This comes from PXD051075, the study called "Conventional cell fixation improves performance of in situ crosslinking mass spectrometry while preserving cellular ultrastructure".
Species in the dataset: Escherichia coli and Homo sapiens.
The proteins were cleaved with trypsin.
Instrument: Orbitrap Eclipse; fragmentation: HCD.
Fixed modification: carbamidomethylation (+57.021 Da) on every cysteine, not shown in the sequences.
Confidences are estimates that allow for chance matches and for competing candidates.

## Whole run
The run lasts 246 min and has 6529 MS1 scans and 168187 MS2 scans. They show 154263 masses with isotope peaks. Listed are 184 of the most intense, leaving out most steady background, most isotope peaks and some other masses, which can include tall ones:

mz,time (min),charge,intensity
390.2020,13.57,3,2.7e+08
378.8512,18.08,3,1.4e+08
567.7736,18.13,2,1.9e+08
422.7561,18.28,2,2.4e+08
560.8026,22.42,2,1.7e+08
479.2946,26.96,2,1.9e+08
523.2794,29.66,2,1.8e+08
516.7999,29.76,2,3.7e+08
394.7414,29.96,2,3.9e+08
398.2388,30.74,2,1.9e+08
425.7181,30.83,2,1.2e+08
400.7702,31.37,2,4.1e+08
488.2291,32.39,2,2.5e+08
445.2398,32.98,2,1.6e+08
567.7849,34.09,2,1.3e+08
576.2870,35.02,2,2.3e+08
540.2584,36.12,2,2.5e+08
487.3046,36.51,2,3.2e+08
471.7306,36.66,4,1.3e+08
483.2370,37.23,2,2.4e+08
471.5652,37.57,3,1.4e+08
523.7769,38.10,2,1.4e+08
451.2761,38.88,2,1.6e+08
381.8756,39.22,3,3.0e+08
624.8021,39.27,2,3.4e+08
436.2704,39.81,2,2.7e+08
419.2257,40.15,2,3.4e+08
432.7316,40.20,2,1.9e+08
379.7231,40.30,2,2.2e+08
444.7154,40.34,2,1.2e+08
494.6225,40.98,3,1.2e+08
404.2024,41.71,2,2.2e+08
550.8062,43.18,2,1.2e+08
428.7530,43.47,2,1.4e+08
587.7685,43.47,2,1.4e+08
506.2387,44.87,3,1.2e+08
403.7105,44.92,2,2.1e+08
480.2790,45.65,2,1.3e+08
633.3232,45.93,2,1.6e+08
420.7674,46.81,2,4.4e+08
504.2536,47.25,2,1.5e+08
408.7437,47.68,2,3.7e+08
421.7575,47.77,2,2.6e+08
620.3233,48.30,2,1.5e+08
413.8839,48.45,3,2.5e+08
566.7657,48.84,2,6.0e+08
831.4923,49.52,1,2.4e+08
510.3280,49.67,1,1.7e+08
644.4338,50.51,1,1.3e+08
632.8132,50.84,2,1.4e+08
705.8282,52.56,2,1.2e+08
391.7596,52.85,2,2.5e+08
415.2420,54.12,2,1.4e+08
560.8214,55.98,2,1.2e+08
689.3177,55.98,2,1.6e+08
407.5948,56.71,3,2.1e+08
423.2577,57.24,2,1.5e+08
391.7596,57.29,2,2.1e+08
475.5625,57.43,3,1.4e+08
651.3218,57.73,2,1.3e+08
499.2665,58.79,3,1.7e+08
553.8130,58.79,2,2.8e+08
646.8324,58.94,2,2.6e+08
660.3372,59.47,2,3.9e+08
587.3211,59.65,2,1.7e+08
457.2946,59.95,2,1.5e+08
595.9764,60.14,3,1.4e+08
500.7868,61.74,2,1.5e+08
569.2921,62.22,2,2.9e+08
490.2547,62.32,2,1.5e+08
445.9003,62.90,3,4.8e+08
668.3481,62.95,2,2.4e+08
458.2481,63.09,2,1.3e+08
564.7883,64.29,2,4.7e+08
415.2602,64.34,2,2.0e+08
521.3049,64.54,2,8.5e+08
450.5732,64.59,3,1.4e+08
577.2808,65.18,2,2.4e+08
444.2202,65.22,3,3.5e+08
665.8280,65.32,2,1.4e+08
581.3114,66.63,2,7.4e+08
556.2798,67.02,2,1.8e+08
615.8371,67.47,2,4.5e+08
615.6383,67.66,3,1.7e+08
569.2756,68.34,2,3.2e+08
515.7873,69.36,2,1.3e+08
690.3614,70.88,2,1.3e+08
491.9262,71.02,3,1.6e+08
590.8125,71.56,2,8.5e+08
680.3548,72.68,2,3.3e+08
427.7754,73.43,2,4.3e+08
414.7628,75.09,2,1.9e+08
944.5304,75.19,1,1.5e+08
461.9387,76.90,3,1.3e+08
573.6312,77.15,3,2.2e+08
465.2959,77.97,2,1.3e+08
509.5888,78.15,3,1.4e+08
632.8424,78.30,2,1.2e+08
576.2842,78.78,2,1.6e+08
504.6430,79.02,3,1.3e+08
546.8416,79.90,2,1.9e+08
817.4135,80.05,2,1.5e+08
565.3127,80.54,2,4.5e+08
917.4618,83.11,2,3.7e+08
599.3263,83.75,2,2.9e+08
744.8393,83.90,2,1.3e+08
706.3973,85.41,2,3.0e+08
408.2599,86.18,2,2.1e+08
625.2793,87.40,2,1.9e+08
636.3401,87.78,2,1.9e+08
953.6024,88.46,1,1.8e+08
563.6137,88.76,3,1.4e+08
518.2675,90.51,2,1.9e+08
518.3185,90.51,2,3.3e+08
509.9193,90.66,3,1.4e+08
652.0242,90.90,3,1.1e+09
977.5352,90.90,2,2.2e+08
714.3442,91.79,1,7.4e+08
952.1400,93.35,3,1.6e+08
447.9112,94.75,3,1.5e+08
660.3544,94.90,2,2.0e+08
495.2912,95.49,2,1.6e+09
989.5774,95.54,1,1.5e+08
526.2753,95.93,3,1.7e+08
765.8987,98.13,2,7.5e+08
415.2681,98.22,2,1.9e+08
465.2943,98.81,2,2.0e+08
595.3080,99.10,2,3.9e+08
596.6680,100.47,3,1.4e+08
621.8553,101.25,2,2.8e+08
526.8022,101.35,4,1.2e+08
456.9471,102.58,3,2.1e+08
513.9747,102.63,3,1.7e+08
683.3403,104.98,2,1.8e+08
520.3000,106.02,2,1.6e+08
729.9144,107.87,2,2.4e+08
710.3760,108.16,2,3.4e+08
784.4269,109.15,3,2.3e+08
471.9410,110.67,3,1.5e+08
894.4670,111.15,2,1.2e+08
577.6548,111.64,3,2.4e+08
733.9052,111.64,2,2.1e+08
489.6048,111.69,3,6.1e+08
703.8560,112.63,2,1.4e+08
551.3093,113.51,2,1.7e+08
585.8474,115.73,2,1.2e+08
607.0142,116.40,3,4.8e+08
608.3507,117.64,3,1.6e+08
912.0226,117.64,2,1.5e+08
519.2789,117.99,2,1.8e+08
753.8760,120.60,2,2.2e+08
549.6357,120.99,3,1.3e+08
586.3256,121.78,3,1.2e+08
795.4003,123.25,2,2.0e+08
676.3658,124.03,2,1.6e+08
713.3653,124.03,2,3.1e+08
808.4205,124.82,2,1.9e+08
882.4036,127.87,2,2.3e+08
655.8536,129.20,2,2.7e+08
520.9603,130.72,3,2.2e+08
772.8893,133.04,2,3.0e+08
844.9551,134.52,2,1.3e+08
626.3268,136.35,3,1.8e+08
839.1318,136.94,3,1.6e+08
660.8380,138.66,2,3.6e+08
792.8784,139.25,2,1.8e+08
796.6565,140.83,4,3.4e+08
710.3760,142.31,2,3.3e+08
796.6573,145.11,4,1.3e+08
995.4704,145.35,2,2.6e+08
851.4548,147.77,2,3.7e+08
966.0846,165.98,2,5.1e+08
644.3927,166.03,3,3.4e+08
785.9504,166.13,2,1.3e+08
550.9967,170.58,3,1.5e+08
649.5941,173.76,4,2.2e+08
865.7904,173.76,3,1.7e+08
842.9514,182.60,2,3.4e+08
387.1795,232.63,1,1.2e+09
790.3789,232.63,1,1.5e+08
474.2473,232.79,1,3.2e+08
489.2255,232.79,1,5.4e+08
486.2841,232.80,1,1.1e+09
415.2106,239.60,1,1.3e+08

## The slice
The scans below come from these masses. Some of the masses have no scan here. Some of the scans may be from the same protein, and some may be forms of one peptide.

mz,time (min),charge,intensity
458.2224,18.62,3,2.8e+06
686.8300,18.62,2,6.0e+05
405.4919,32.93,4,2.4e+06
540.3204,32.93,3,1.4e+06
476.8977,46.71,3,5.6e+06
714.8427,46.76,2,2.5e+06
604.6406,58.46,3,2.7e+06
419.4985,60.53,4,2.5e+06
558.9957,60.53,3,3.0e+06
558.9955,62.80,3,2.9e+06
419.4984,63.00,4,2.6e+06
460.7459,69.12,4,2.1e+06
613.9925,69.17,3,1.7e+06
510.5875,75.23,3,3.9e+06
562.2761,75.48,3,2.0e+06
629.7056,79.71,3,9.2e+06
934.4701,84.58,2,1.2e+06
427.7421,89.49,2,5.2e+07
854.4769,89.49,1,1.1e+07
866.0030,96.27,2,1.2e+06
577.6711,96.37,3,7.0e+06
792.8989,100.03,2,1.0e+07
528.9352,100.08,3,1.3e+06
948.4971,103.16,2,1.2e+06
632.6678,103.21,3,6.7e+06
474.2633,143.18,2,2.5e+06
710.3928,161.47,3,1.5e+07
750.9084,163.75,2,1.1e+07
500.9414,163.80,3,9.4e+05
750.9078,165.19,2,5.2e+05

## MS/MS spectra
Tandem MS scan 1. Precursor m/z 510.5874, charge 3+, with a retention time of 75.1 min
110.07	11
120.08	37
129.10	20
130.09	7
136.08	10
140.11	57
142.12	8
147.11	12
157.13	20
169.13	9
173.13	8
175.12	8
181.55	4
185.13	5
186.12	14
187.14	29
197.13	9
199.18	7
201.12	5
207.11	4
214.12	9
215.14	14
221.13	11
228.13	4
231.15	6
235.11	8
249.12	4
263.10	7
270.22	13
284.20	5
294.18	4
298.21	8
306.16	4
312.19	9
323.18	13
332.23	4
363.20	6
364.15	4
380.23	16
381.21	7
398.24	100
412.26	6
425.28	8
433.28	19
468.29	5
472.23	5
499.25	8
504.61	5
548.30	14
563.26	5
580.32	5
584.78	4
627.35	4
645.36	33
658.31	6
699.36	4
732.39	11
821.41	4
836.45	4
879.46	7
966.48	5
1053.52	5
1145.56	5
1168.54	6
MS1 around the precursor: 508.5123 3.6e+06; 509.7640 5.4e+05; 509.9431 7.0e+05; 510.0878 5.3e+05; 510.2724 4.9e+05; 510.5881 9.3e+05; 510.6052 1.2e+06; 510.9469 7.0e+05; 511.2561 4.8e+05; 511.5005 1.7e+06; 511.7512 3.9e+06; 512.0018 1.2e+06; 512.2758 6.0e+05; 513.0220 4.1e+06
Interpreted peaks: y1 +K at 147.11 | y3 +GK at 332.23 | y4 +T at 433.28 | y5 +N[Deamidated] at 548.30 | y6 +P at 645.36 | y6 2+ at 323.18 | y7 +S at 732.39 | y8 +F at 879.46 | y9 +S at 966.48 | y10 +S at 1053.52 | y11 +D at 1168.54 | y11 2+ at 584.78 | y12 2+ +F at 658.31 | b2 +LT at 215.14 | y1-H2O at 129.10 | y1-NH3 at 130.09 | y6-H2O at 627.35 | b2-H2O at 197.13 | a2 at 187.14 | int. TFD at 364.15 | int. PN[Deamidated]TGK at 499.25 | F immonium at 120.08
Proposed peptide: LTFDSSFSPN[Deamidated]TGKK [firm, 99%]

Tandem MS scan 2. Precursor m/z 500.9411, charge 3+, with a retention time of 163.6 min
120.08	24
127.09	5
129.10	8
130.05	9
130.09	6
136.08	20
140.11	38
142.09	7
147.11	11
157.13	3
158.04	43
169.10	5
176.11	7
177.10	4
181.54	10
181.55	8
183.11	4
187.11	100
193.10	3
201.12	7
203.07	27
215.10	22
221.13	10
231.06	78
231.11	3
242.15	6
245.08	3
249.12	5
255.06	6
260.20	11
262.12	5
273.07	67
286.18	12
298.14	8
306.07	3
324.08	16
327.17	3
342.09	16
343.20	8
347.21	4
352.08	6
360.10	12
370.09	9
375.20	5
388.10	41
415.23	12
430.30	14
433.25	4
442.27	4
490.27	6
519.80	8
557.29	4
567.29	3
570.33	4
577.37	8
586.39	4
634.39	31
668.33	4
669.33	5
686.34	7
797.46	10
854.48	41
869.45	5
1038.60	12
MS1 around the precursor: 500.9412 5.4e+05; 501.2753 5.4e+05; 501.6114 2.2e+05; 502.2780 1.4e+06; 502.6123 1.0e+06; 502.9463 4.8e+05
Interpreted peaks: y1 +K at 147.11 | y2 +I at 260.20 | y4 +GL at 430.30 | y5 +F at 577.37 | y6 +G at 634.39 | y7 +Y at 797.46 | y8 +G at 854.48 | y9 +K[Propionyl] at 1038.60 | y9 2+ at 519.80 | y10 2+ +T at 570.33 | b2 +DV at 215.10 | y1-H2O at 129.10 | y1-NH3 at 130.09 | a2 at 187.11 | int. GFG at 262.12 | int. TK[Propionyl]G at 343.20 | int. GFGL at 375.20 | int. FTK[Propionyl]-H2O at 415.23 | int. FTK[Propionyl] at 433.25 | int. FTK[Propionyl]G at 490.27 | F immonium at 120.08 | Y immonium at 136.08
Proposed peptide: DVFTK[Propionyl]GYGFGLIK [good, 90%]

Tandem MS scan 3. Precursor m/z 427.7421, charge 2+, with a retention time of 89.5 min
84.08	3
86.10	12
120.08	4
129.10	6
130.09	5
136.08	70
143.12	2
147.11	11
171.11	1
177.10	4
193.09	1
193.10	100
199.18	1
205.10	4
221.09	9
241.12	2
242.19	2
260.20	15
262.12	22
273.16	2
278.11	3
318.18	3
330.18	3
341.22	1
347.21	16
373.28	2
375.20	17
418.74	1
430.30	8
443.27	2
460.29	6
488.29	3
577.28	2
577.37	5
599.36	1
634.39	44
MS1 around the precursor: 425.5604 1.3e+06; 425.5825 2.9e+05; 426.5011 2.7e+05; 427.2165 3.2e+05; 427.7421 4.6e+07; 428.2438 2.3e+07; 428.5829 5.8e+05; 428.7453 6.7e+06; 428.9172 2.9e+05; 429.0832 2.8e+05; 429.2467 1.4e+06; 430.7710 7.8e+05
Against scan 2, this peptide measures about 646.33 Da lighter. Shared peaks include that scan's y1, y2, y4, y5 and y6.
Interpreted peaks: y1 +K at 147.11 | y2 +I at 260.20 | y3 +L at 373.28 | y4 +G at 430.30 | y5 +F at 577.37 | y6 +G at 634.39 | b2 +GY at 221.09 | b3 +G at 278.11 | y1-H2O at 129.10 | y1-NH3 at 130.09 | y2-H2O at 242.19 | b6-H2O at 577.28 | a2 at 193.10 | parent-H2O 2+ at 418.74 | int. GL-CO at 143.12 | int. GL at 171.11 | int. GF-CO at 177.10 | int. GF at 205.10 | int. GFG at 262.12 | int. FGL at 318.18 | int. GFGL at 375.20 | K-NH3 immonium at 84.08 | L/I immonium at 86.10 | F immonium at 120.08 | Y immonium at 136.08
Proposed peptide: GYGFGLIK [firm, 99%]

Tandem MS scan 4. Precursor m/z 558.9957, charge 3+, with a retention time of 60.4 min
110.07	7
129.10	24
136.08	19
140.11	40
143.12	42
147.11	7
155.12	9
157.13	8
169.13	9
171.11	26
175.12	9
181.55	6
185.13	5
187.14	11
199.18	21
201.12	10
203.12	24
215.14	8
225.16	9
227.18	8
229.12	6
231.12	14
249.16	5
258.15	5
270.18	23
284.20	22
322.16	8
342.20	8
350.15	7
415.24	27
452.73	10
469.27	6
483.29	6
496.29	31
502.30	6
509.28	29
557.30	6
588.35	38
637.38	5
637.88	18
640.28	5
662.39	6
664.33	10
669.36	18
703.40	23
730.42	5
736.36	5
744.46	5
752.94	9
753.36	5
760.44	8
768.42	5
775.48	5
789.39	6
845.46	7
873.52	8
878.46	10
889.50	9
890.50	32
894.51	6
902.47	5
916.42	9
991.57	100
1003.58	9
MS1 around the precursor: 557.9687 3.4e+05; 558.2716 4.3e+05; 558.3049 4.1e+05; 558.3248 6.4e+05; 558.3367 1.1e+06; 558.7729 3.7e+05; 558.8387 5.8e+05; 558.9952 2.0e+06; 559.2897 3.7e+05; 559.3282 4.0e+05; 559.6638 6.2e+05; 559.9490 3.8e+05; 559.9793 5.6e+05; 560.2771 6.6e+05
Interpreted peaks: y1 +K at 147.11 | y4 +PHQ at 509.28 | y5 +K at 637.38 | y8 +GSI at 894.51 | y9 +P at 991.57 | y9 2+ at 496.29 | y10 2+ +K[Propionyl] at 588.35 | y11 2+ +V at 637.88 | y12 2+ +M at 703.40 | y12 3+ at 469.27 | y13 2+ +V at 752.94 | y13 3+ at 502.30 | b2 +GL at 171.11 | b3 +V at 270.18 | y1-H2O at 129.10 | y2-NH3 at 258.15 | a2 at 143.12 | int. SI at 201.12 | int. VM-CO at 203.12 | int. VM at 231.12 | int. VK[Propionyl] at 284.20 | int. MVK[Propionyl] at 415.24 | int. PGSIK at 483.29 | H immonium at 110.07
Proposed peptide: GLVMVK[Propionyl]PGSIKPHQK [good, 90%]

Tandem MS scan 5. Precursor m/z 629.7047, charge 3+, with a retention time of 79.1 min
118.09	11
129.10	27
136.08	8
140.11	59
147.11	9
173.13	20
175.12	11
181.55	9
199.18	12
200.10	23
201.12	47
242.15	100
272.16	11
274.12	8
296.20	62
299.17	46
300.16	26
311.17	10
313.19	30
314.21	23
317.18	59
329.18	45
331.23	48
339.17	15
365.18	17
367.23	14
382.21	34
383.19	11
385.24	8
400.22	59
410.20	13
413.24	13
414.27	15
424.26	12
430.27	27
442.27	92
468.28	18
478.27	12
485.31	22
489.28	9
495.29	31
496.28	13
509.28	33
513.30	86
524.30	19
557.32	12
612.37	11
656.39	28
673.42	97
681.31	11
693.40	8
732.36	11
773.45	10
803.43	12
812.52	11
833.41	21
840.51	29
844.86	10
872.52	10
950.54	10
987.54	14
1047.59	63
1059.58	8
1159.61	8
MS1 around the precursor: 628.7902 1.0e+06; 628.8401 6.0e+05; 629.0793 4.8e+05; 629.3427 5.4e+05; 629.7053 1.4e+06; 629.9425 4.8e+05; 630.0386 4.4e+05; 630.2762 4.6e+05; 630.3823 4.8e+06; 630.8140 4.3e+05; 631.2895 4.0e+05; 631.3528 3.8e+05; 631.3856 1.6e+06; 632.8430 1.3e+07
Interpreted peaks: y1 +K at 147.11 | y4 +PHQ at 509.28 | y5 +K[Propionyl] at 693.40 | y8 +GSI at 950.54 | y9 +P at 1047.59 | y9 2+ at 524.30 | b5 at 557.32 | b6 +V at 656.39 | b7 +K[Propionyl] at 840.51 | y1-H2O at 129.10 | a7 at 812.52
Proposed peptide: RGLVMVK[Propionyl]PGSIK[Propionyl]PHQK [tentative, 40%]; or another sequence or form [tentative, 60%]

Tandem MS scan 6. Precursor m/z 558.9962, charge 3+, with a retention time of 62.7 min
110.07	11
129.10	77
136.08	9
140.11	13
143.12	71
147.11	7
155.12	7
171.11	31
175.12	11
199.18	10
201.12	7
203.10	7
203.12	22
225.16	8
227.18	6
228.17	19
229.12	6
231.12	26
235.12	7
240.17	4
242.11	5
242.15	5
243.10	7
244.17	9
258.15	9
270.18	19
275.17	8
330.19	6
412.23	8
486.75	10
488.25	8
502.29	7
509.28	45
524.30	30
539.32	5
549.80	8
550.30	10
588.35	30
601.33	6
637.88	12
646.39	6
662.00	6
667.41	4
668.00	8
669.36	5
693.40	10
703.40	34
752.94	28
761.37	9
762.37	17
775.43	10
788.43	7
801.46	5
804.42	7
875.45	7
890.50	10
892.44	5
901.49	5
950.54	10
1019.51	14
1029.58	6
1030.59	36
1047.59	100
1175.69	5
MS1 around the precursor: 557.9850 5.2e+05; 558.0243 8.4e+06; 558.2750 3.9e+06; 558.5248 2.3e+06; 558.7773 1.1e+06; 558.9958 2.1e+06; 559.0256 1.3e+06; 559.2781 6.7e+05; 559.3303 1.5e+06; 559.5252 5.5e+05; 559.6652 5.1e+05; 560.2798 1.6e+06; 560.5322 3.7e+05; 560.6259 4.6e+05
Same precursor as scan 4, but 2 min later. A modification may sit on another residue here, which would move the fragments between the two sites. Recurring here: that scan's b3, y1, y4, y10 2+, y11 2+, y12 2+, y13 2+ and y13 3+.
Interpreted peaks: y1 +K at 147.11 | y2 +Q at 275.17 | y3 +H at 412.23 | y4 +P at 509.28 | y5 +K[Propionyl] at 693.40 | y8 +GSI at 950.54 | y9 +P at 1047.59 | y9 2+ at 524.30 | y10 +K at 1175.69 | y10 2+ at 588.35 | y11 2+ +V at 637.88 | y12 2+ +M at 703.40 | y13 2+ +V at 752.94 | y13 3+ at 502.29 | b2 +GL at 171.11 | b3 +V at 270.18 | y1-H2O at 129.10 | y2-NH3 at 258.15 | y9-H2O at 1029.58 | a2 at 143.12 | int. SI at 201.12 | int. VM-CO at 203.12 | int. VK at 228.17 | int. VM at 231.12 | int. PH at 235.12 | int. PGS at 242.11 | int. VMV at 330.19 | int. PGSIK[Propionyl] at 539.32 | H immonium at 110.07
Proposed peptide: GLVMVKPGSIK[Propionyl]PHQK [good, 90%]

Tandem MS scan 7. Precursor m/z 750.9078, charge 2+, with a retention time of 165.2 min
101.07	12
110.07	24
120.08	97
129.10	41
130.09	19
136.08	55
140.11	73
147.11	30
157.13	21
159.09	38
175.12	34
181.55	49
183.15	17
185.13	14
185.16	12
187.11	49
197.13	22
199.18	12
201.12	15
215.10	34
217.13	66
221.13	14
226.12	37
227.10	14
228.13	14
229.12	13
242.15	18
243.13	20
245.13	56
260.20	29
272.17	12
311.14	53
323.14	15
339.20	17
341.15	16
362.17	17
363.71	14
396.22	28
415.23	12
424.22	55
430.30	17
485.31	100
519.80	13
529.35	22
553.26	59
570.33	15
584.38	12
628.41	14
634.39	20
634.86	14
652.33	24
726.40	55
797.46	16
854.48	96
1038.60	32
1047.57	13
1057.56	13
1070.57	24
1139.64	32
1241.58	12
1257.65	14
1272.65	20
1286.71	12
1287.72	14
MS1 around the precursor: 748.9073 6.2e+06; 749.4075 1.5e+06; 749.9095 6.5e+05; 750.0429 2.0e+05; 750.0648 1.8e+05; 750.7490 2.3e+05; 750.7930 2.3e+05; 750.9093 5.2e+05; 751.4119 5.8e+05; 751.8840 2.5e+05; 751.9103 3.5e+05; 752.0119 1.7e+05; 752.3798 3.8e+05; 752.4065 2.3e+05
The same neutral mass as scan 2, at another charge, but 2 min later. Shared peaks include that scan's y2, y4, y6, y7, y8, y9, y9 2+ and y10 2+.
Interpreted peaks: y1 +K at 147.11 | y2 +I at 260.20 | y4 +GL at 430.30 | y6 +GF at 634.39 | y7 +Y at 797.46 | y8 +G at 854.48 | y9 +K[Propionyl] at 1038.60 | y9 2+ at 519.80 | y10 +T at 1139.64 | y10 2+ at 570.33 | y11 +F at 1286.71 | b2 +DV at 215.10 | b3 +F at 362.17 | y1-H2O at 129.10 | y1-NH3 at 130.09 | y11-H2O 2+ at 634.86 | a2 at 187.11 | F immonium at 120.08 | Y immonium at 136.08 | y11 13C at 1287.72
Proposed peptide: DVFTK[Propionyl]GYGFGLIK [good, 90%]

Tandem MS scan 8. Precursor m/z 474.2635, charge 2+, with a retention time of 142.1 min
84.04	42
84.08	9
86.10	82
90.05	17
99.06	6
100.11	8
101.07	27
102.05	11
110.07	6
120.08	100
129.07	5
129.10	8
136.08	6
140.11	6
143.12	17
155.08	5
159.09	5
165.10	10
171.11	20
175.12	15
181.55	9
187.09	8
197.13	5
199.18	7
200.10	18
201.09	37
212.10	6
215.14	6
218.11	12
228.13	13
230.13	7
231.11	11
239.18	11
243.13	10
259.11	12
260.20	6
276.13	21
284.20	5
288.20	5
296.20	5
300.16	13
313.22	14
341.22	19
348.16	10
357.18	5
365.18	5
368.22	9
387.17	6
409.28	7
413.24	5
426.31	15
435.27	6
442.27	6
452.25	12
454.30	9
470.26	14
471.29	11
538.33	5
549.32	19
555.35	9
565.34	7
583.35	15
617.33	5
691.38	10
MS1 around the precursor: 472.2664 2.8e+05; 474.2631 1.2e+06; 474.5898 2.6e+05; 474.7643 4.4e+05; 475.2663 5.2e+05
Interpreted peaks: y1 +A at 90.05 | y2 +Q at 218.11 | y3 +F at 365.18 | b2 +LG at 171.11 | b3 +L at 284.20 | b4 +G at 341.22 | b5 +L at 454.30 | b6 +E at 583.35 | y2-H2O at 200.10 | y2-NH3 at 201.09 | y3-NH3 at 348.16 | b6-H2O at 565.34 | a2 at 143.12 | a4 at 313.22 | a5 at 426.31 | a6 at 555.35 | int. LE-CO at 215.14 | int. GLG at 228.13 | int. LE at 243.13 | int. FQ at 276.13 | int. GLE at 300.16 | int. LGLE at 413.24 | E-H2O immonium at 84.04 | L/I immonium at 86.10 | Q immonium at 101.07 | E immonium at 102.05 | F immonium at 120.08
Proposed peptide: LGLGLEFQA [firm, 99%]

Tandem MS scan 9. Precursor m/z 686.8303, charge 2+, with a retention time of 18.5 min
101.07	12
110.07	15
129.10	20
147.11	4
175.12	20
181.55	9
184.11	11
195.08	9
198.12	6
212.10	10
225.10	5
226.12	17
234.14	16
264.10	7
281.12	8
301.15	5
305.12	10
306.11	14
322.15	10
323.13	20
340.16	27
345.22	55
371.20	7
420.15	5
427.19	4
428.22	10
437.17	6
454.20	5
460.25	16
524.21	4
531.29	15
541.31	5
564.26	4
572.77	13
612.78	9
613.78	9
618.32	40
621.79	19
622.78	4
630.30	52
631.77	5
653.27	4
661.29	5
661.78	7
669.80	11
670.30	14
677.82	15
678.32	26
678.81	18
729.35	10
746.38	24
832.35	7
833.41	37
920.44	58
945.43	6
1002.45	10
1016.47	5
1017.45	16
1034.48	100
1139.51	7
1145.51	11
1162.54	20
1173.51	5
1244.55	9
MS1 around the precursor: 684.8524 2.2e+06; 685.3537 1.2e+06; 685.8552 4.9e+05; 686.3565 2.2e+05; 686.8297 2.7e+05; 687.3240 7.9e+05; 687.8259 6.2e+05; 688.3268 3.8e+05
Interpreted peaks: y1 +K at 147.11 | y2 +S at 234.14 | y3 +H at 371.20 | y4 +G at 428.22 | y5 +L at 541.31 | y11 at 1244.55 | y11 2+ at 622.78 | b3 +KGD at 301.15 | b7 at 832.35 | b8 +L at 945.43 | b9 +G at 1002.45 | b10 +H at 1139.51 | b11 2+ +S at 613.78 | y1-H2O at 129.10 | parent-H2O 2+ at 677.82 | parent-NH3 2+ at 678.32 | H immonium at 110.07
Proposed peptide: KGDECELLGHSK [firm, 99%]
Further peaks fit a co-eluting peptide: NPQNSSQSADGLR, 2+, precursor 687.32. Ions: y1 at 175.12 | b2 at 212.10 | b3 at 340.16 | y3 at 345.22 | b4 at 454.20 | y4 at 460.25 | y5 at 531.29 | y6 at 618.32 | y7 at 746.38 | y8 at 833.41 | y9 at 920.44 | y10 at 1034.48 | y11 at 1162.54

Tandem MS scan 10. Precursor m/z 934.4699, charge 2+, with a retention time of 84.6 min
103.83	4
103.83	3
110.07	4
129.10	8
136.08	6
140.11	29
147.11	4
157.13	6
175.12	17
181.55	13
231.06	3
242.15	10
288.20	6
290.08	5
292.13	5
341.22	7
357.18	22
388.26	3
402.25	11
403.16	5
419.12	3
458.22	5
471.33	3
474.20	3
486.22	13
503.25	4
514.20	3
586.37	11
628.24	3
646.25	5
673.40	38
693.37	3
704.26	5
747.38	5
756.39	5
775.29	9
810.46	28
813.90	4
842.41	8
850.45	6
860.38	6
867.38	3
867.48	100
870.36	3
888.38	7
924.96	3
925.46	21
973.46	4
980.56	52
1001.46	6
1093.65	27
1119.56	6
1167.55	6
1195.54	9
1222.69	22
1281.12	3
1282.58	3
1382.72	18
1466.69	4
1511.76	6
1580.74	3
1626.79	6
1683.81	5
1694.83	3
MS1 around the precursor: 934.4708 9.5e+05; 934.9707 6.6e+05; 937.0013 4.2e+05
Interpreted peaks: y1 +R at 175.12 | y2 +I at 288.20 | y3 +N at 402.25 | y4 +K[Propionyl] at 586.37 | y5 +S at 673.40 | y6 +H at 810.46 | y7 +G at 867.48 | y8 +L at 980.56 | y9 +L at 1093.65 | y10 +E at 1222.69 | y11 +C at 1382.72 | y12 +E at 1511.76 | y12 2+ at 756.39 | y13 +D at 1626.79 | y13 2+ at 813.90 | y14 +G at 1683.81 | y14 2+ at 842.41 | b2 +K[Propionyl]G at 242.15 | b3 +D at 357.18 | b4 +E at 486.22 | b5 +C at 646.25 | b6 +E at 775.29 | b7 +L at 888.38 | b8 +L at 1001.46 | b10 +GH at 1195.54 | b11 +S at 1282.58 | b12 +K[Propionyl] at 1466.69 | b13 +N at 1580.74 | y7-NH3 at 850.45 | y12-H2O 2+ at 747.38 | b5-H2O at 628.24 | b7-H2O at 870.36 | a1 at 157.13 | a4 at 458.22 | a7 at 860.38 | a8 at 973.46 | a10 at 1167.55 | parent-H2O 2+ at 925.46 | int. EC at 290.08 | int. CEL at 403.16 | int. ECE at 419.12 | H immonium at 110.07
Proposed peptide: K[Propionyl]GDECELLGHSK[Propionyl]NIR [tentative, 55%]; or [Propionyl]-KGDECELLGHSK[Propionyl]NIR [speculative, 35%]
The fragments leave the site open.

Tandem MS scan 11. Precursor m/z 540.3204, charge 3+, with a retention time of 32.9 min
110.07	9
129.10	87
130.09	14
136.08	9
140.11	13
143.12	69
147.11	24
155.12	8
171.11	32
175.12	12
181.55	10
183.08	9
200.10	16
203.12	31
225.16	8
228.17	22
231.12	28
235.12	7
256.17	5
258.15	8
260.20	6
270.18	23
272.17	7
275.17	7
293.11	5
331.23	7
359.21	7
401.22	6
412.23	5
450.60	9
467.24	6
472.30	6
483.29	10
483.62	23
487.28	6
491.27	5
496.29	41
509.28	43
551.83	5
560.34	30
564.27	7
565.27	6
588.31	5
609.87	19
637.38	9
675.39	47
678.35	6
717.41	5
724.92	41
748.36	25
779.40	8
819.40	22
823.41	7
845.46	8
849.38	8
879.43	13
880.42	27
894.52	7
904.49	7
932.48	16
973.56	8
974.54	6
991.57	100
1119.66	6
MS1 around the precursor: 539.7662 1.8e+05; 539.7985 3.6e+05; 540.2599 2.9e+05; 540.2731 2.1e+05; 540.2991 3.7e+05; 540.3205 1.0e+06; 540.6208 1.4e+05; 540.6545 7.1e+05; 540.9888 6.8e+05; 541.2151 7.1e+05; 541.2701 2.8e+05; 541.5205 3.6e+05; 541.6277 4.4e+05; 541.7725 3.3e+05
Compared with scan 4, the neutral mass is about 56.03 Da lighter. The peaks in common include scan 4's b2, b3, y1, y4, y5, y8, y9 and y9 2+. Moved by the same mass, divided by the ion's charge: scan 4's y10 2+ to 560.34, y11 2+ to 609.87, y12 2+ to 675.39, y12 3+ to 450.60, y13 2+ to 724.92.
Interpreted peaks: y1 +K at 147.11 | y2 +Q at 275.17 | y3 +H at 412.23 | y4 +P at 509.28 | y5 +K at 637.38 | y8 +GSI at 894.52 | y9 +P at 991.57 | y9 2+ at 496.29 | y10 +K at 1119.66 | y10 2+ at 560.34 | y11 2+ +V at 609.87 | y12 2+ +M at 675.39 | y12 3+ at 450.60 | y13 2+ +V at 724.92 | y13 3+ at 483.62 | b2 +GL at 171.11 | b3 +V at 270.18 | b4 +M at 401.22 | y1-H2O at 129.10 | y1-NH3 at 130.09 | y2-NH3 at 258.15 | y4-H2O at 491.27 | y9-H2O at 973.56 | y9-NH3 at 974.54 | y9-H2O 2+ at 487.28 | y10-NH3 2+ at 551.83 | a2 at 143.12 | int. VM-CO at 203.12 | int. VK at 228.17 | int. VM at 231.12 | int. PH at 235.12 | int. MVK at 359.21 | int. PGSIK at 483.29 | H immonium at 110.07
Proposed peptide: GLVMVKPGSIKPHQK [firm, 99%]

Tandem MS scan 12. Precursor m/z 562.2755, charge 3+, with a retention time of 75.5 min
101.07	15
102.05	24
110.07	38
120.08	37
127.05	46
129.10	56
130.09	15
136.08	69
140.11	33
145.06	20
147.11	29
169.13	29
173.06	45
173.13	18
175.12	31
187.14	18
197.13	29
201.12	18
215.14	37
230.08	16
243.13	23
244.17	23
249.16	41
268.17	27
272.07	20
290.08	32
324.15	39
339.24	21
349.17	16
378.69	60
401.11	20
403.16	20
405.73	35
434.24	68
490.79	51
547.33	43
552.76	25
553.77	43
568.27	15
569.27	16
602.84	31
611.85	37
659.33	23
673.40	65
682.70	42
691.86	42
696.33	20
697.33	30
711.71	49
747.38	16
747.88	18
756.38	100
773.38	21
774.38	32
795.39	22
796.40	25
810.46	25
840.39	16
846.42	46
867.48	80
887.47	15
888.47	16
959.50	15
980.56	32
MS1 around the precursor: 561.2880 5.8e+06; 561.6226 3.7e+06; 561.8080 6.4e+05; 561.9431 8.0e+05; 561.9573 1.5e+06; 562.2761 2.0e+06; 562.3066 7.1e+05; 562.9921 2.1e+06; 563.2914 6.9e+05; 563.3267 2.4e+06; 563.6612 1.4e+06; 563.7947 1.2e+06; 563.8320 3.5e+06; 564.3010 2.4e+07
Interpreted peaks: y1 +R at 175.12 | y5 at 673.40 | y6 +H at 810.46 | y6 2+ at 405.73 | y7 +G at 867.48 | y7 2+ at 434.24 | y8 +L at 980.56 | y8 2+ at 490.79 | y9 2+ +L at 547.33 | y10 2+ +E at 611.85 | y11 2+ +C at 691.86 | y12 2+ +E at 756.38 | b2 +GD at 173.06 | y10-H2O 2+ at 602.84 | y12-H2O 2+ at 747.38 | a2 at 145.06 | int. CEL at 403.16 | E immonium at 102.05 | H immonium at 110.07 | y12-H2O 2+ 13C at 747.88
Proposed peptide: GDECELLGHSK[Propionyl]NIR with an M+1 precursor [good, 90%]

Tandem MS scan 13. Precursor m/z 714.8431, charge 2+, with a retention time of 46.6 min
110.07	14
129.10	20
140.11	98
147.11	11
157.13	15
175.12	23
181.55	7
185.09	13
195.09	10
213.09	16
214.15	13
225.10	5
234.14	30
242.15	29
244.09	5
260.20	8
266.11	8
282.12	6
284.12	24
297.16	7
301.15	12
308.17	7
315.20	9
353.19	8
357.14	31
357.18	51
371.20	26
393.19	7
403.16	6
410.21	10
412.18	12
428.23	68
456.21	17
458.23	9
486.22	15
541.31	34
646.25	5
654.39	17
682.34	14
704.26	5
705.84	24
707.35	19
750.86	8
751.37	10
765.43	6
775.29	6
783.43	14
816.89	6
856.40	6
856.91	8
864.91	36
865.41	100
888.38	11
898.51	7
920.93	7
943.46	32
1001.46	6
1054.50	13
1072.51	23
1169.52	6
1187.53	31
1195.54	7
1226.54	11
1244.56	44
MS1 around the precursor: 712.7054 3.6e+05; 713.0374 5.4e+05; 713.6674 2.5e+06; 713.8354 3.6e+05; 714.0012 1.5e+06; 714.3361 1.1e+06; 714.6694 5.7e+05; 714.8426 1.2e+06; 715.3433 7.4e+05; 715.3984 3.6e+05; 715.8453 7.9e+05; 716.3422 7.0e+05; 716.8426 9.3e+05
Compared with scan 9, the neutral mass is about 56.03 Da heavier. Recurring here: that scan's y1, y2, y3, y4, y5 and y11. Moved by the same mass: scan 9's b3 to 357.18, b7 to 888.38, b8 to 1001.46, b10 to 1195.54.
Interpreted peaks: y1 +K at 147.11 | y2 +S at 234.14 | y3 +H at 371.20 | y4 +G at 428.23 | y5 +L at 541.31 | y6 +L at 654.39 | y7 +E at 783.43 | y8 +C at 943.46 | y9 +E at 1072.51 | y10 +D at 1187.53 | y11 +G at 1244.56 | b2 +K[Propionyl]G at 242.15 | b3 +D at 357.18 | b4 +E at 486.22 | b5 +C at 646.25 | b6 +E at 775.29 | b7 +L at 888.38 | b8 +L at 1001.46 | b10 +GH at 1195.54 | y1-H2O at 129.10 | y3-H2O at 353.19 | y4-H2O at 410.21 | y7-H2O at 765.43 | y9-H2O at 1054.50 | y10-H2O at 1169.52 | y11-H2O at 1226.54 | a1 at 157.13 | a2 at 214.15 | parent-H2O 2+ at 705.84 | int. GH at 195.09 | int. HS at 225.10 | int. GHS at 282.12 | int. LGH at 308.17 | int. CEL at 403.16 | H immonium at 110.07
Proposed peptide: K[Propionyl]GDECELLGHSK [fair, 75%]; or [Propionyl]-KGDECELLGHSK [speculative, 15%]
The fragments leave the site open.

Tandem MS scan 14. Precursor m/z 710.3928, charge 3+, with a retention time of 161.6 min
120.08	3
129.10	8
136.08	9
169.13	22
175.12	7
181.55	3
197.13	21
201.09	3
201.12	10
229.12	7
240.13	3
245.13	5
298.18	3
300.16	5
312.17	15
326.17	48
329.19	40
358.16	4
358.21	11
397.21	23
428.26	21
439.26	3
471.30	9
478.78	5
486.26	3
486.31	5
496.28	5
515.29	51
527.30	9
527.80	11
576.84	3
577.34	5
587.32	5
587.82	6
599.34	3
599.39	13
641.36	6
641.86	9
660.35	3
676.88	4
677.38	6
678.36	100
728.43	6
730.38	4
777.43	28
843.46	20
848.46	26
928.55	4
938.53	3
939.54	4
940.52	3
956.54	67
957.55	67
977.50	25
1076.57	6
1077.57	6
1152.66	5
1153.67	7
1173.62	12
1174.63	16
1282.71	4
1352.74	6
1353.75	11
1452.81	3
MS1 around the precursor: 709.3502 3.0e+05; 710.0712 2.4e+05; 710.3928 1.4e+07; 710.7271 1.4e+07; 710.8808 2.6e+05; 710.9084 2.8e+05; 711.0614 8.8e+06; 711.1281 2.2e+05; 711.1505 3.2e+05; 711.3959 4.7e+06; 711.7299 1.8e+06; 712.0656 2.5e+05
Interpreted peaks: y1 +R at 175.12 | y3 +PG at 329.19 | y4 +V at 428.26 | y5 +S at 515.29 | y6 +Y at 678.36 | y7 +V at 777.43 | y8 +A at 848.46 | y9 +E at 977.50 | y10 +V at 1076.57 | y11 +P at 1173.62 | y11 2+ at 587.32 | b2 +DL at 229.12 | b3 +E at 358.16 | b4 +K at 486.26 | b6 +PF at 730.38 | b7 +L at 843.46 | b8 +L at 956.54 | b8 2+ at 478.78 | b9 2+ +P at 527.30 | b10 +V at 1152.66 | b10 2+ at 576.84 | b11 2+ +E at 641.36 | b12 +A at 1352.74 | b12 2+ at 676.88 | y3-NH3 at 312.17 | y6-H2O at 660.35 | b8-H2O at 938.53 | b17-H2O 2+ at 940.52 | a2 at 201.12 | a8 at 928.55 | int. PV-CO at 169.13 | int. PV at 197.13 | int. EA at 201.09 | int. PF at 245.13 | int. VEA at 300.16 | int. PVE at 326.17 | int. PFL at 358.21 | int. PVEA at 397.21 | int. LPVE at 439.26 | int. PFLL at 471.30 | int. KPFL at 486.31 | int. PVEAV at 496.28 | F immonium at 120.08 | Y immonium at 136.08 | b9 2+ 13C at 527.80 | y11 2+ 13C at 587.82 | b12 2+ 13C at 677.38 | b8 13C at 957.55 | y10 13C at 1077.57 | y11 13C at 1174.63
Proposed peptide: DLEKPFLLPVEAVYSVPGR [firm, 99%]

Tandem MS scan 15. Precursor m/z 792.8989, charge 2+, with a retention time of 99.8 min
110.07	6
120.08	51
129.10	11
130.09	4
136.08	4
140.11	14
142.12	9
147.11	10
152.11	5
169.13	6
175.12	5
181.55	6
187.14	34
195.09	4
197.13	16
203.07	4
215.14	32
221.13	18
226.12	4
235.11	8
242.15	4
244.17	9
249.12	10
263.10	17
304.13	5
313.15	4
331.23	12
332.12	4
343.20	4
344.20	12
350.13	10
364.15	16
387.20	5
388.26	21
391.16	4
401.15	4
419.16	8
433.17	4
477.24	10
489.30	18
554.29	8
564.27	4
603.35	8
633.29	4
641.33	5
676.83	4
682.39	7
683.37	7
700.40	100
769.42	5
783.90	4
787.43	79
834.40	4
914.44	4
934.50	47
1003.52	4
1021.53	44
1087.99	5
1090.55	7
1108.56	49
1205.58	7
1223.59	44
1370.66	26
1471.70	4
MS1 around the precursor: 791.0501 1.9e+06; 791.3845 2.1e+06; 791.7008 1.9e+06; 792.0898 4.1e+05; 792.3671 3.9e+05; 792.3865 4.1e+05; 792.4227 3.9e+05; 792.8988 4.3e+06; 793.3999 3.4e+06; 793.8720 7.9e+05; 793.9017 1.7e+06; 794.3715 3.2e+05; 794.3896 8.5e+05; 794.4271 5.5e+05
Relative to scan 1, this peptide measures about 55.04 Da heavier. Recurring here: that scan's b2 and y1. Shifted by that mass: scan 1's y5 to 603.35, y6 to 700.40, y7 to 787.43, y8 to 934.50, y9 to 1021.53.
Interpreted peaks: y1 +K at 147.11 | y2 +K[Propionyl] at 331.23 | y3 +G at 388.26 | y4 +T at 489.30 | y5 +N at 603.35 | y6 +P at 700.40 | y7 +S at 787.43 | y8 +F at 934.50 | y9 +S at 1021.53 | y10 +S at 1108.56 | y11 +D at 1223.59 | y12 +F at 1370.66 | y13 +T at 1471.70 | b2 +LT at 215.14 | b4 +FD at 477.24 | b5 +S at 564.27 | y1-H2O at 129.10 | y1-NH3 at 130.09 | y6-H2O at 682.39 | y6-NH3 at 683.37 | y7-H2O at 769.42 | y9-H2O at 1003.52 | y10-H2O at 1090.55 | y11-H2O at 1205.58 | y12-H2O 2+ at 676.83 | b2-H2O at 197.13 | b3-H2O at 344.20 | b6-H2O at 633.29 | a2 at 187.14 | parent-H2O 2+ at 783.90 | int. DS at 203.07 | int. TF-CO at 221.13 | int. SF at 235.11 | int. GK[Propionyl] at 242.15 | int. TF at 249.12 | int. FD at 263.10 | int. PNT at 313.15 | int. FDS-H2O at 332.12 | int. TGK[Propionyl] at 343.20 | int. FDS at 350.13 | int. TFD at 364.15 | int. PNTGK[Propionyl] at 554.29 | F immonium at 120.08
Proposed peptide: LTFDSSFSPNTGK[Propionyl]K [good, 90%]

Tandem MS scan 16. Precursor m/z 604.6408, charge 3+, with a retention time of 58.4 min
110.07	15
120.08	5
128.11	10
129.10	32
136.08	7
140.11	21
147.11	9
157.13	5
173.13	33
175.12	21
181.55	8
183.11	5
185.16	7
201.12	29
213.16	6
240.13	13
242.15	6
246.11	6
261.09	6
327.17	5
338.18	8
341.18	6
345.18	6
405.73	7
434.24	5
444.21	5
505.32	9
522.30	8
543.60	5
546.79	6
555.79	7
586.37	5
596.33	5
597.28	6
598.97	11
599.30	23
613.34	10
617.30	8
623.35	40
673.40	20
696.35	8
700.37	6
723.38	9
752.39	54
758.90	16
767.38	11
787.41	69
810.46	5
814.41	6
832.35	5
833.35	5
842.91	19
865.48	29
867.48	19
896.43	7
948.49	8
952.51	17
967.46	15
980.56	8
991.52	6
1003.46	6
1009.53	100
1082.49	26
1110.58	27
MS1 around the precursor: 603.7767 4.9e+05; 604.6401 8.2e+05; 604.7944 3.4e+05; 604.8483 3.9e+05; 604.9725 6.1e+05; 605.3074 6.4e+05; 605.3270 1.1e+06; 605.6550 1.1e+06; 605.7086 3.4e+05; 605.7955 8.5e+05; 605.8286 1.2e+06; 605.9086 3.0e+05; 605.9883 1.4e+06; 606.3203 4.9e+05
Interpreted peaks: y1 +R at 175.12 | y4 +K[Propionyl]NI at 586.37 | y5 +S at 673.40 | y6 +H at 810.46 | y6 2+ at 405.73 | y7 +G at 867.48 | y7 2+ at 434.24 | y8 +L at 980.56 | b7 at 832.35 | H immonium at 110.07 | b7 13C at 833.35
Proposed peptide: KGDECELLGHSK[Propionyl]NIR [tentative, 40%]; or another sequence or form [tentative, 60%]

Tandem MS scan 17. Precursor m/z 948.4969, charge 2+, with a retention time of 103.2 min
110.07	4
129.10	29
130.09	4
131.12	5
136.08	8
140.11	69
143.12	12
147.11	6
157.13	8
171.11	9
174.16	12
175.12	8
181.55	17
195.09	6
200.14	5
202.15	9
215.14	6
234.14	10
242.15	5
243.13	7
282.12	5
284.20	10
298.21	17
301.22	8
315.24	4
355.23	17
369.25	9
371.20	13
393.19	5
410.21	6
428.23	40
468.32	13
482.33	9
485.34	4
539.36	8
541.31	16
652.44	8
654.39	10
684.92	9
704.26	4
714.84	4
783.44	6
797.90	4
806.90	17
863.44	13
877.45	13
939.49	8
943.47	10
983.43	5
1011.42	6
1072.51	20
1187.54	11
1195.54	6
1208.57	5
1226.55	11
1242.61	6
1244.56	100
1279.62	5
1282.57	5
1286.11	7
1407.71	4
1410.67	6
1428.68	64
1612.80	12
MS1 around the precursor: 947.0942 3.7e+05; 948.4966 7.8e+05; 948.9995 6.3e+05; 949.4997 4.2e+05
Compared with scan 9, this peptide measures about 523.33 Da heavier. Recurring here: that scan's y1, y2, y3, y4, y5 and y11.
Interpreted peaks: y1 +K at 147.11 | y2 +S at 234.14 | y3 +H at 371.20 | y4 +G at 428.23 | y5 +L at 541.31 | y6 +L at 654.39 | y7 +E at 783.44 | y8 +C at 943.47 | y9 +E at 1072.51 | y10 +D at 1187.54 | y11 +G at 1244.56 | y12 +K[Propionyl] at 1428.68 | y12 2+ at 714.84 | y13 +K[Propionyl] at 1612.80 | y13 2+ at 806.90 | y14 2+ +L at 863.44 | b2 +GI at 171.11 | b3 +L at 284.20 | b4 +K[Propionyl] at 468.32 | b5 +K[Propionyl] at 652.44 | b10 at 1242.61 | y1-H2O at 129.10 | y1-NH3 at 130.09 | y4-H2O at 410.21 | y11-H2O at 1226.55 | y12-H2O at 1410.67 | y13-H2O 2+ at 797.90 | a2 at 143.12 | parent-H2O 2+ at 939.49 | int. GH at 195.09 | int. EL-CO at 215.14 | int. K[Propionyl]G at 242.15 | int. EL at 243.13 | int. GHS at 282.12 | int. LK[Propionyl] at 298.21 | int. K[Propionyl]K[Propionyl] at 369.25 | int. LK[Propionyl]K[Propionyl] at 482.33 | int. LK[Propionyl]K[Propionyl]G at 539.36 | H immonium at 110.07
Proposed peptide: GILK[Propionyl]K[Propionyl]GDECELLGHSK [good, 90%]

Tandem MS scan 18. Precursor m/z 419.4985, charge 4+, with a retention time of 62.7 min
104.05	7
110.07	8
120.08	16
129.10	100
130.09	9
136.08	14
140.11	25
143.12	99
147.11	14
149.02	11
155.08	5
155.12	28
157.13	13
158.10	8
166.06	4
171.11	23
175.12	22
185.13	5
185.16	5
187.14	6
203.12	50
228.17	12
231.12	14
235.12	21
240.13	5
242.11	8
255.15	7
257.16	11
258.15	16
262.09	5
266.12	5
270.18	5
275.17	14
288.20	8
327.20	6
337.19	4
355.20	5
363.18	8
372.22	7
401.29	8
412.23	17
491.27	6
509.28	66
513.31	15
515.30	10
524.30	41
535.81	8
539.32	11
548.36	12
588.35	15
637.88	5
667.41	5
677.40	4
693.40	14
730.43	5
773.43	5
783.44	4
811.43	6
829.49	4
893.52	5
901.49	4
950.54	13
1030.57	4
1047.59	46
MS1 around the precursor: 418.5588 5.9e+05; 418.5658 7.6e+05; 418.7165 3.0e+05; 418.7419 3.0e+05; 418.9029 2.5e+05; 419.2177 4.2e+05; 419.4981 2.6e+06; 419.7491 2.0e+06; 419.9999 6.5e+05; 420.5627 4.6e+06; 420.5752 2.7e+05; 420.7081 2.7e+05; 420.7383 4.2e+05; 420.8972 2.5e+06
The same neutral mass as scan 4, at another charge, but 2 min later. A modification may sit on another residue here, which would move the fragments between the two sites. The peaks in common include that scan's b2, b3, y1, y4, y10 2+ and y11 2+.
Interpreted peaks: y1 +K at 147.11 | y2 +Q at 275.17 | y3 +H at 412.23 | y4 +P at 509.28 | y4 2+ at 255.15 | y5 +K[Propionyl] at 693.40 | y7 +SI at 893.52 | y8 +G at 950.54 | y9 +P at 1047.59 | y9 2+ at 524.30 | y10 2+ +K at 588.35 | y11 2+ +V at 637.88 | b2 +GL at 171.11 | b3 +V at 270.18 | y1-H2O at 129.10 | y1-NH3 at 130.09 | y2-H2O at 257.16 | y2-NH3 at 258.15 | y4-H2O at 491.27 | y9-NH3 at 1030.57 | y9-H2O 2+ at 515.30 | a2 at 143.12 | int. PG at 155.08 | int. VM-CO at 203.12 | int. VK at 228.17 | int. VM at 231.12 | int. PH at 235.12 | int. PGS at 242.11 | int. HQ at 266.12 | int. PGSI at 355.20 | int. PHQ at 363.18 | int. PGSIK[Propionyl] at 539.32 | M immonium at 104.05 | H immonium at 110.07
Proposed peptide: GLVMVKPGSIK[Propionyl]PHQK [good, 90%]

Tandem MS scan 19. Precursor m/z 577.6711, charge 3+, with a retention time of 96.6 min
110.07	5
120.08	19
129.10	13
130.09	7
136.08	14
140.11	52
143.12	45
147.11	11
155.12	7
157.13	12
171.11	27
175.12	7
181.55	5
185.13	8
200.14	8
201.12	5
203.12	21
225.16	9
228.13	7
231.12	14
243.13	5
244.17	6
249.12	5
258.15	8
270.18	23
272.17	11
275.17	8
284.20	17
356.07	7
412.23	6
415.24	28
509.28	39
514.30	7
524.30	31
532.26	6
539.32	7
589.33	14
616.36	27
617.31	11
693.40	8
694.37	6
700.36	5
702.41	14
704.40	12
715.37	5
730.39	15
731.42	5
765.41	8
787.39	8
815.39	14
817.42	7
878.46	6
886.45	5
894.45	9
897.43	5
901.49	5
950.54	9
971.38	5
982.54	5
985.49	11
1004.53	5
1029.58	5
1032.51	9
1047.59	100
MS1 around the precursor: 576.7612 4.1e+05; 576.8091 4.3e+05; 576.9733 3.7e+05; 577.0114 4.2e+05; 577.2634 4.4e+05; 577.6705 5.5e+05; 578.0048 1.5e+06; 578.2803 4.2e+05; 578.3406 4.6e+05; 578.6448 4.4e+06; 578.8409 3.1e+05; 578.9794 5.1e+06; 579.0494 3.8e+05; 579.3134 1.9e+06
Relative to scan 6, the neutral mass is about 56.02 Da heavier. Shared peaks include that scan's y1, y2, y3, y4, y5, y8, y9 and y9 2+. Moved by the same mass, divided by the ion's charge: scan 6's y10 2+ to 616.36, y12 2+ to 731.42.
Interpreted peaks: y1 +K at 147.11 | y2 +Q at 275.17 | y3 +H at 412.23 | y4 +P at 509.28 | y5 +K[Propionyl] at 693.40 | y8 +GSI at 950.54 | y9 +P at 1047.59 | y9 2+ at 524.30 | y10 2+ +K[Propionyl] at 616.36 | y12 2+ +MV at 731.42 | b2 +GL at 171.11 | b3 +V at 270.18 | y1-H2O at 129.10 | y1-NH3 at 130.09 | y2-NH3 at 258.15 | y9-H2O at 1029.58 | a2 at 143.12 | int. SI at 201.12 | int. VM-CO at 203.12 | int. VM at 231.12 | int. VK[Propionyl] at 284.20 | int. MVK[Propionyl] at 415.24 | int. VMVK[Propionyl] at 514.30 | int. PGSIK[Propionyl] at 539.32 | H immonium at 110.07
Proposed peptide: GLVMVK[Propionyl]PGSIK[Propionyl]PHQK [good, 90%]

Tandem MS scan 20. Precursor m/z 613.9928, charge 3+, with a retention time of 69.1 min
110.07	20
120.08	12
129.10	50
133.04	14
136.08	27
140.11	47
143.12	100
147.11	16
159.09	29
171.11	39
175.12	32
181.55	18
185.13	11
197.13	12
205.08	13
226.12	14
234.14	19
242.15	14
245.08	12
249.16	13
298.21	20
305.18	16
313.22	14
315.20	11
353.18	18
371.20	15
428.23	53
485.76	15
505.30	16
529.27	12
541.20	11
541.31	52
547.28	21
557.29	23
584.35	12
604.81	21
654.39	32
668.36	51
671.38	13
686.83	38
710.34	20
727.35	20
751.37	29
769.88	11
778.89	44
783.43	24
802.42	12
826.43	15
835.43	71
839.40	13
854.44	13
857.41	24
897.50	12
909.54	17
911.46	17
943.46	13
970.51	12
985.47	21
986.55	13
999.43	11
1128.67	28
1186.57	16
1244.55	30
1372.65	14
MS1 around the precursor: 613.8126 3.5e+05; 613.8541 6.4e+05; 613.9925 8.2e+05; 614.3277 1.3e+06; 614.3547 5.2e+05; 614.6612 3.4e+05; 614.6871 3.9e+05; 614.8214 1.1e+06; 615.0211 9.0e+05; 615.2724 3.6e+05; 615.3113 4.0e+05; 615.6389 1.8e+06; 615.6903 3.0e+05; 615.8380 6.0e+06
Against scan 17, the neutral mass is about 56.02 Da lighter. The peaks in common include scan 17's y2, y3, y4, y5, y6, y7, y8 and y11. Shifted by that mass, divided by the ion's charge: scan 17's b10 to 1186.57, y12 to 1372.65, y12 2+ to 686.83, y13 2+ to 778.89, y14 2+ to 835.43.
Interpreted peaks: y1 +K at 147.11 | y2 +S at 234.14 | y3 +H at 371.20 | y4 +G at 428.23 | y5 +L at 541.31 | y6 +L at 654.39 | y7 +E at 783.43 | y8 +C at 943.46 | y11 +GDE at 1244.55 | y12 +K at 1372.65 | y12 2+ at 686.83 | y13 2+ +K[Propionyl] at 778.89 | y14 2+ +L at 835.43 | y14 3+ at 557.29 | b2 +GI at 171.11 | b8 at 897.50 | b9 2+ +C at 529.27 | b10 +E at 1186.57 | y1-H2O at 129.10 | y13-H2O 2+ at 769.88 | y14-H2O 2+ at 826.43 | a2 at 143.12 | int. DE at 245.08 | int. LK[Propionyl] at 298.21 | int. K[Propionyl]K at 313.22 | H immonium at 110.07 | C(cam) immonium at 133.04
Proposed peptide: GILK[Propionyl]KGDECELLGHSK [good, 90%]

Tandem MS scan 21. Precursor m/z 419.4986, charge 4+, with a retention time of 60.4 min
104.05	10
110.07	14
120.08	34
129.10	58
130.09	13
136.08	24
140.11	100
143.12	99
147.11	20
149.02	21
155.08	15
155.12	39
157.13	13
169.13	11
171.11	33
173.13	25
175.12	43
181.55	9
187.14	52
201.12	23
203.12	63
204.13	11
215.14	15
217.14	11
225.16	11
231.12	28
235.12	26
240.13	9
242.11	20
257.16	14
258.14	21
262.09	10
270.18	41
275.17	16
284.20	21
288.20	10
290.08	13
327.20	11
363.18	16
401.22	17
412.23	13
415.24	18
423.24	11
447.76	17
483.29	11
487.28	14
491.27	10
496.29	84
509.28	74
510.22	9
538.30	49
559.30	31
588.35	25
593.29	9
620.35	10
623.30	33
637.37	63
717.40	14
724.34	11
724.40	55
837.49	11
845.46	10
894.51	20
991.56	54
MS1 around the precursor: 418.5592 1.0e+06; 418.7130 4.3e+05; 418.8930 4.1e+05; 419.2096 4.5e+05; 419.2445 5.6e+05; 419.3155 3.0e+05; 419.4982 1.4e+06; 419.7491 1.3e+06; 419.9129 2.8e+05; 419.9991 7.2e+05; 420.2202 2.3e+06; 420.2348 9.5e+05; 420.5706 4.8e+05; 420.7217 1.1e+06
The same neutral mass as scan 4, in a different charge state and at about the same time. The peaks in common include that scan's b2, b3, y1, y4, y8, y9, y9 2+ and y10 2+.
Interpreted peaks: y1 +K at 147.11 | y2 +Q at 275.17 | y3 +H at 412.23 | y4 +P at 509.28 | y7 +SIK at 837.49 | y8 +G at 894.51 | y8 2+ at 447.76 | y9 +P at 991.56 | y9 2+ at 496.29 | y10 2+ +K[Propionyl] at 588.35 | b2 +GL at 171.11 | b3 +V at 270.18 | b4 +M at 401.22 | y1-H2O at 129.10 | y1-NH3 at 130.09 | y2-H2O at 257.16 | y2-NH3 at 258.14 | y4-H2O at 491.27 | y5-NH3 at 620.35 | y9-H2O 2+ at 487.28 | a2 at 143.12 | int. PG at 155.08 | int. SI-CO at 173.13 | int. SI at 201.12 | int. VM-CO at 203.12 | int. VM at 231.12 | int. PH at 235.12 | int. PGS at 242.11 | int. VK[Propionyl] at 284.20 | int. PHQ at 363.18 | int. MVK[Propionyl] at 415.24 | int. PGSIK at 483.29 | M immonium at 104.05 | H immonium at 110.07
Proposed peptide: GLVMVK[Propionyl]PGSIKPHQK [good, 90%]

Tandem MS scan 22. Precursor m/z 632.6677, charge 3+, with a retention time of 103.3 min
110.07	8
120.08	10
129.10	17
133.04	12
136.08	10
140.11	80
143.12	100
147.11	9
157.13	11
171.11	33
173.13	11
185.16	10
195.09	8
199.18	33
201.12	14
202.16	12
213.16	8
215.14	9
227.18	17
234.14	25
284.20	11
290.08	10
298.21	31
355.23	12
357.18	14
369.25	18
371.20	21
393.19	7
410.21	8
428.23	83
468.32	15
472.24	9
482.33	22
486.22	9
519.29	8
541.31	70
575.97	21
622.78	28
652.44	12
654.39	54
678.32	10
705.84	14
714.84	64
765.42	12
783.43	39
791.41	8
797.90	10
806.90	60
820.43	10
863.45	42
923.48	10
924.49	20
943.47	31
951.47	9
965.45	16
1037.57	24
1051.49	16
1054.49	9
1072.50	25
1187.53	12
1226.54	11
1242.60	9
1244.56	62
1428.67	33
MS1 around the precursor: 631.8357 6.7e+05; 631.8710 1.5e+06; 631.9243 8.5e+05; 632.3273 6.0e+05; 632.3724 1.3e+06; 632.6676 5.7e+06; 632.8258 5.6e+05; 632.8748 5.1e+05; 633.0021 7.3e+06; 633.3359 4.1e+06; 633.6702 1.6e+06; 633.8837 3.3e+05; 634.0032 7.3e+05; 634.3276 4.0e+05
The same neutral mass as scan 17, at another charge and at about the same time. Recurring here: that scan's y8, y9, y10, y11, y12, y12 2+, y13 2+ and y14 2+.
Interpreted peaks: y1 +K at 147.11 | y2 +S at 234.14 | y3 +H at 371.20 | y4 +G at 428.23 | y5 +L at 541.31 | y6 +L at 654.39 | y7 +E at 783.43 | y8 +C at 943.47 | y8 2+ at 472.24 | y9 +E at 1072.50 | y10 +D at 1187.53 | y11 +G at 1244.56 | y11 2+ at 622.78 | y12 +K[Propionyl] at 1428.67 | y12 2+ at 714.84 | y13 2+ +K[Propionyl] at 806.90 | y14 2+ +L at 863.45 | y14 3+ at 575.97 | b2 +GI at 171.11 | b3 +L at 284.20 | b4 +K[Propionyl] at 468.32 | b5 +K[Propionyl] at 652.44 | b6 2+ +G at 355.23 | b10 at 1242.60 | y1-H2O at 129.10 | y4-H2O at 410.21 | y7-H2O at 765.42 | y9-H2O at 1054.49 | y11-H2O at 1226.54 | y12-H2O 2+ at 705.84 | y13-H2O 2+ at 797.90 | a2 at 143.12 | int. GH at 195.09 | int. IL-CO at 199.18 | int. IL at 227.18 | int. EC at 290.08 | int. LK[Propionyl] at 298.21 | int. K[Propionyl]GD at 357.18 | int. K[Propionyl]K[Propionyl] at 369.25 | int. LK[Propionyl]K[Propionyl] at 482.33 | int. K[Propionyl]GDE at 486.22 | H immonium at 110.07 | C(cam) immonium at 133.04
Proposed peptide: GILK[Propionyl]K[Propionyl]GDECELLGHSK [good, 90%]

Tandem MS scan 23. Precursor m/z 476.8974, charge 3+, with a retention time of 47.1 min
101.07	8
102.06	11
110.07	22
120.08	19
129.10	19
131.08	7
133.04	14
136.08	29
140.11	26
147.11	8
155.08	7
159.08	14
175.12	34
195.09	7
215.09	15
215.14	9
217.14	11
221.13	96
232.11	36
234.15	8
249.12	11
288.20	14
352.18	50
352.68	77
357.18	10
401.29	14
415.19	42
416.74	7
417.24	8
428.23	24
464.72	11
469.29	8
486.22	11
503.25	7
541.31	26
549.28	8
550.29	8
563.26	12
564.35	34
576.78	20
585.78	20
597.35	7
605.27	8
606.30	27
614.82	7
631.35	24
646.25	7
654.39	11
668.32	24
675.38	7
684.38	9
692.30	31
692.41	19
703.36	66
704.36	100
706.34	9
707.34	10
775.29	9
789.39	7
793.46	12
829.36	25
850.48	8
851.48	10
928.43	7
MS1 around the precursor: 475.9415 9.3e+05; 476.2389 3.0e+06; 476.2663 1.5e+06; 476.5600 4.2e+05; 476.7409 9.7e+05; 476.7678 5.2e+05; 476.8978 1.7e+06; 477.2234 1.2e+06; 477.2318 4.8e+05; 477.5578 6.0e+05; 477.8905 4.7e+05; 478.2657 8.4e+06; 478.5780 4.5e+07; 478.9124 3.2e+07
Interpreted peaks: y1 +K at 147.11 | y2 +S at 234.15 | y4 +GH at 428.23 | y5 +L at 541.31 | y6 +L at 654.39 | b3 +K[Propionyl]GD at 357.18 | b4 +E at 486.22 | b5 +C at 646.25 | b6 +E at 775.29 | y1-H2O at 129.10 | E immonium at 102.06 | H immonium at 110.07 | C(cam) immonium at 133.04
Proposed peptide: K[Propionyl]GDECELLGHSK [speculative, 35%]; or another sequence or form [fair, 65%]

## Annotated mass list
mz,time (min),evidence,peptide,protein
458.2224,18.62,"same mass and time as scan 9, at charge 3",KGDECELLGHSK,TUFM
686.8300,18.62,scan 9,KGDECELLGHSK,TUFM
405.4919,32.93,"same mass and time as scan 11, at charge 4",GLVMVKPGSIKPHQK,TUFM
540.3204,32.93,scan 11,GLVMVKPGSIKPHQK,TUFM
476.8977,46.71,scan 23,K[Propionyl]GDECELLGHSK (only a guess),"TUFM, if the peptide is right"
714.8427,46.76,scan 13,K[Propionyl]GDECELLGHSK (site uncertain),TUFM
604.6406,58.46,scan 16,KGDECELLGHSK[Propionyl]NIR (only a guess),"TUFM, if the peptide is right"
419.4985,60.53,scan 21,GLVMVK[Propionyl]PGSIKPHQK,TUFM
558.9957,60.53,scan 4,GLVMVK[Propionyl]PGSIKPHQK,TUFM
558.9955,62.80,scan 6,GLVMVKPGSIK[Propionyl]PHQK,TUFM
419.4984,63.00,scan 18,GLVMVKPGSIK[Propionyl]PHQK,TUFM
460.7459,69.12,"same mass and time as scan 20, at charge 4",GILK[Propionyl]KGDECELLGHSK,TUFM
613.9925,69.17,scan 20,GILK[Propionyl]KGDECELLGHSK,TUFM
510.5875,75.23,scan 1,LTFDSSFSPN[Deamidated]TGKK,VDAC1
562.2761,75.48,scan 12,GDECELLGHSK[Propionyl]NIR with an M+1 precursor,TUFM
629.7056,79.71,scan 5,RGLVMVK[Propionyl]PGSIK[Propionyl]PHQK (only a guess),"TUFM, if the peptide is right"
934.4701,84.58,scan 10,K[Propionyl]GDECELLGHSK[Propionyl]NIR (site uncertain),TUFM
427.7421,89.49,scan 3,GYGFGLIK,VDAC1
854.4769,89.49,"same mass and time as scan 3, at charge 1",GYGFGLIK,VDAC1
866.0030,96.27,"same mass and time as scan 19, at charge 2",GLVMVK[Propionyl]PGSIK[Propionyl]PHQK,TUFM
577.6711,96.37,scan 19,GLVMVK[Propionyl]PGSIK[Propionyl]PHQK,TUFM
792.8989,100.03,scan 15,LTFDSSFSPNTGK[Propionyl]K,VDAC1
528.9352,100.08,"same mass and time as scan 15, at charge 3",LTFDSSFSPNTGK[Propionyl]K,VDAC1
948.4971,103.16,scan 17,GILK[Propionyl]K[Propionyl]GDECELLGHSK,TUFM
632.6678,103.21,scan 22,GILK[Propionyl]K[Propionyl]GDECELLGHSK,TUFM
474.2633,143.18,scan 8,LGLGLEFQA,VDAC1
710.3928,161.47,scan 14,DLEKPFLLPVEAVYSVPGR,TUFM
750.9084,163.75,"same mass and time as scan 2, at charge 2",DVFTK[Propionyl]GYGFGLIK,VDAC1
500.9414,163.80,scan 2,DVFTK[Propionyl]GYGFGLIK,VDAC1
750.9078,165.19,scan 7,DVFTK[Propionyl]GYGFGLIK,VDAC1

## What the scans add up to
- Scans 1, 2, 3, 7, 8 and 15: 4 peptides of Non-selective voltage-gated ion channel VDAC1 (VDAC1, P21796). These scans cover residues 16-28, 97-110 and 275-283 of its 283 residues.
- Scans 4, 6, 9, 10, 11, 12, 13, 14, 17, 18, 19, 20, 21 and 22: 6 peptides of Elongation factor Tu, mitochondrial (TUFM, P49411). These scans cover residues 256-274, 285-303 and 340-354 of its 455 residues. Scans 5, 16 and 23 may belong here too.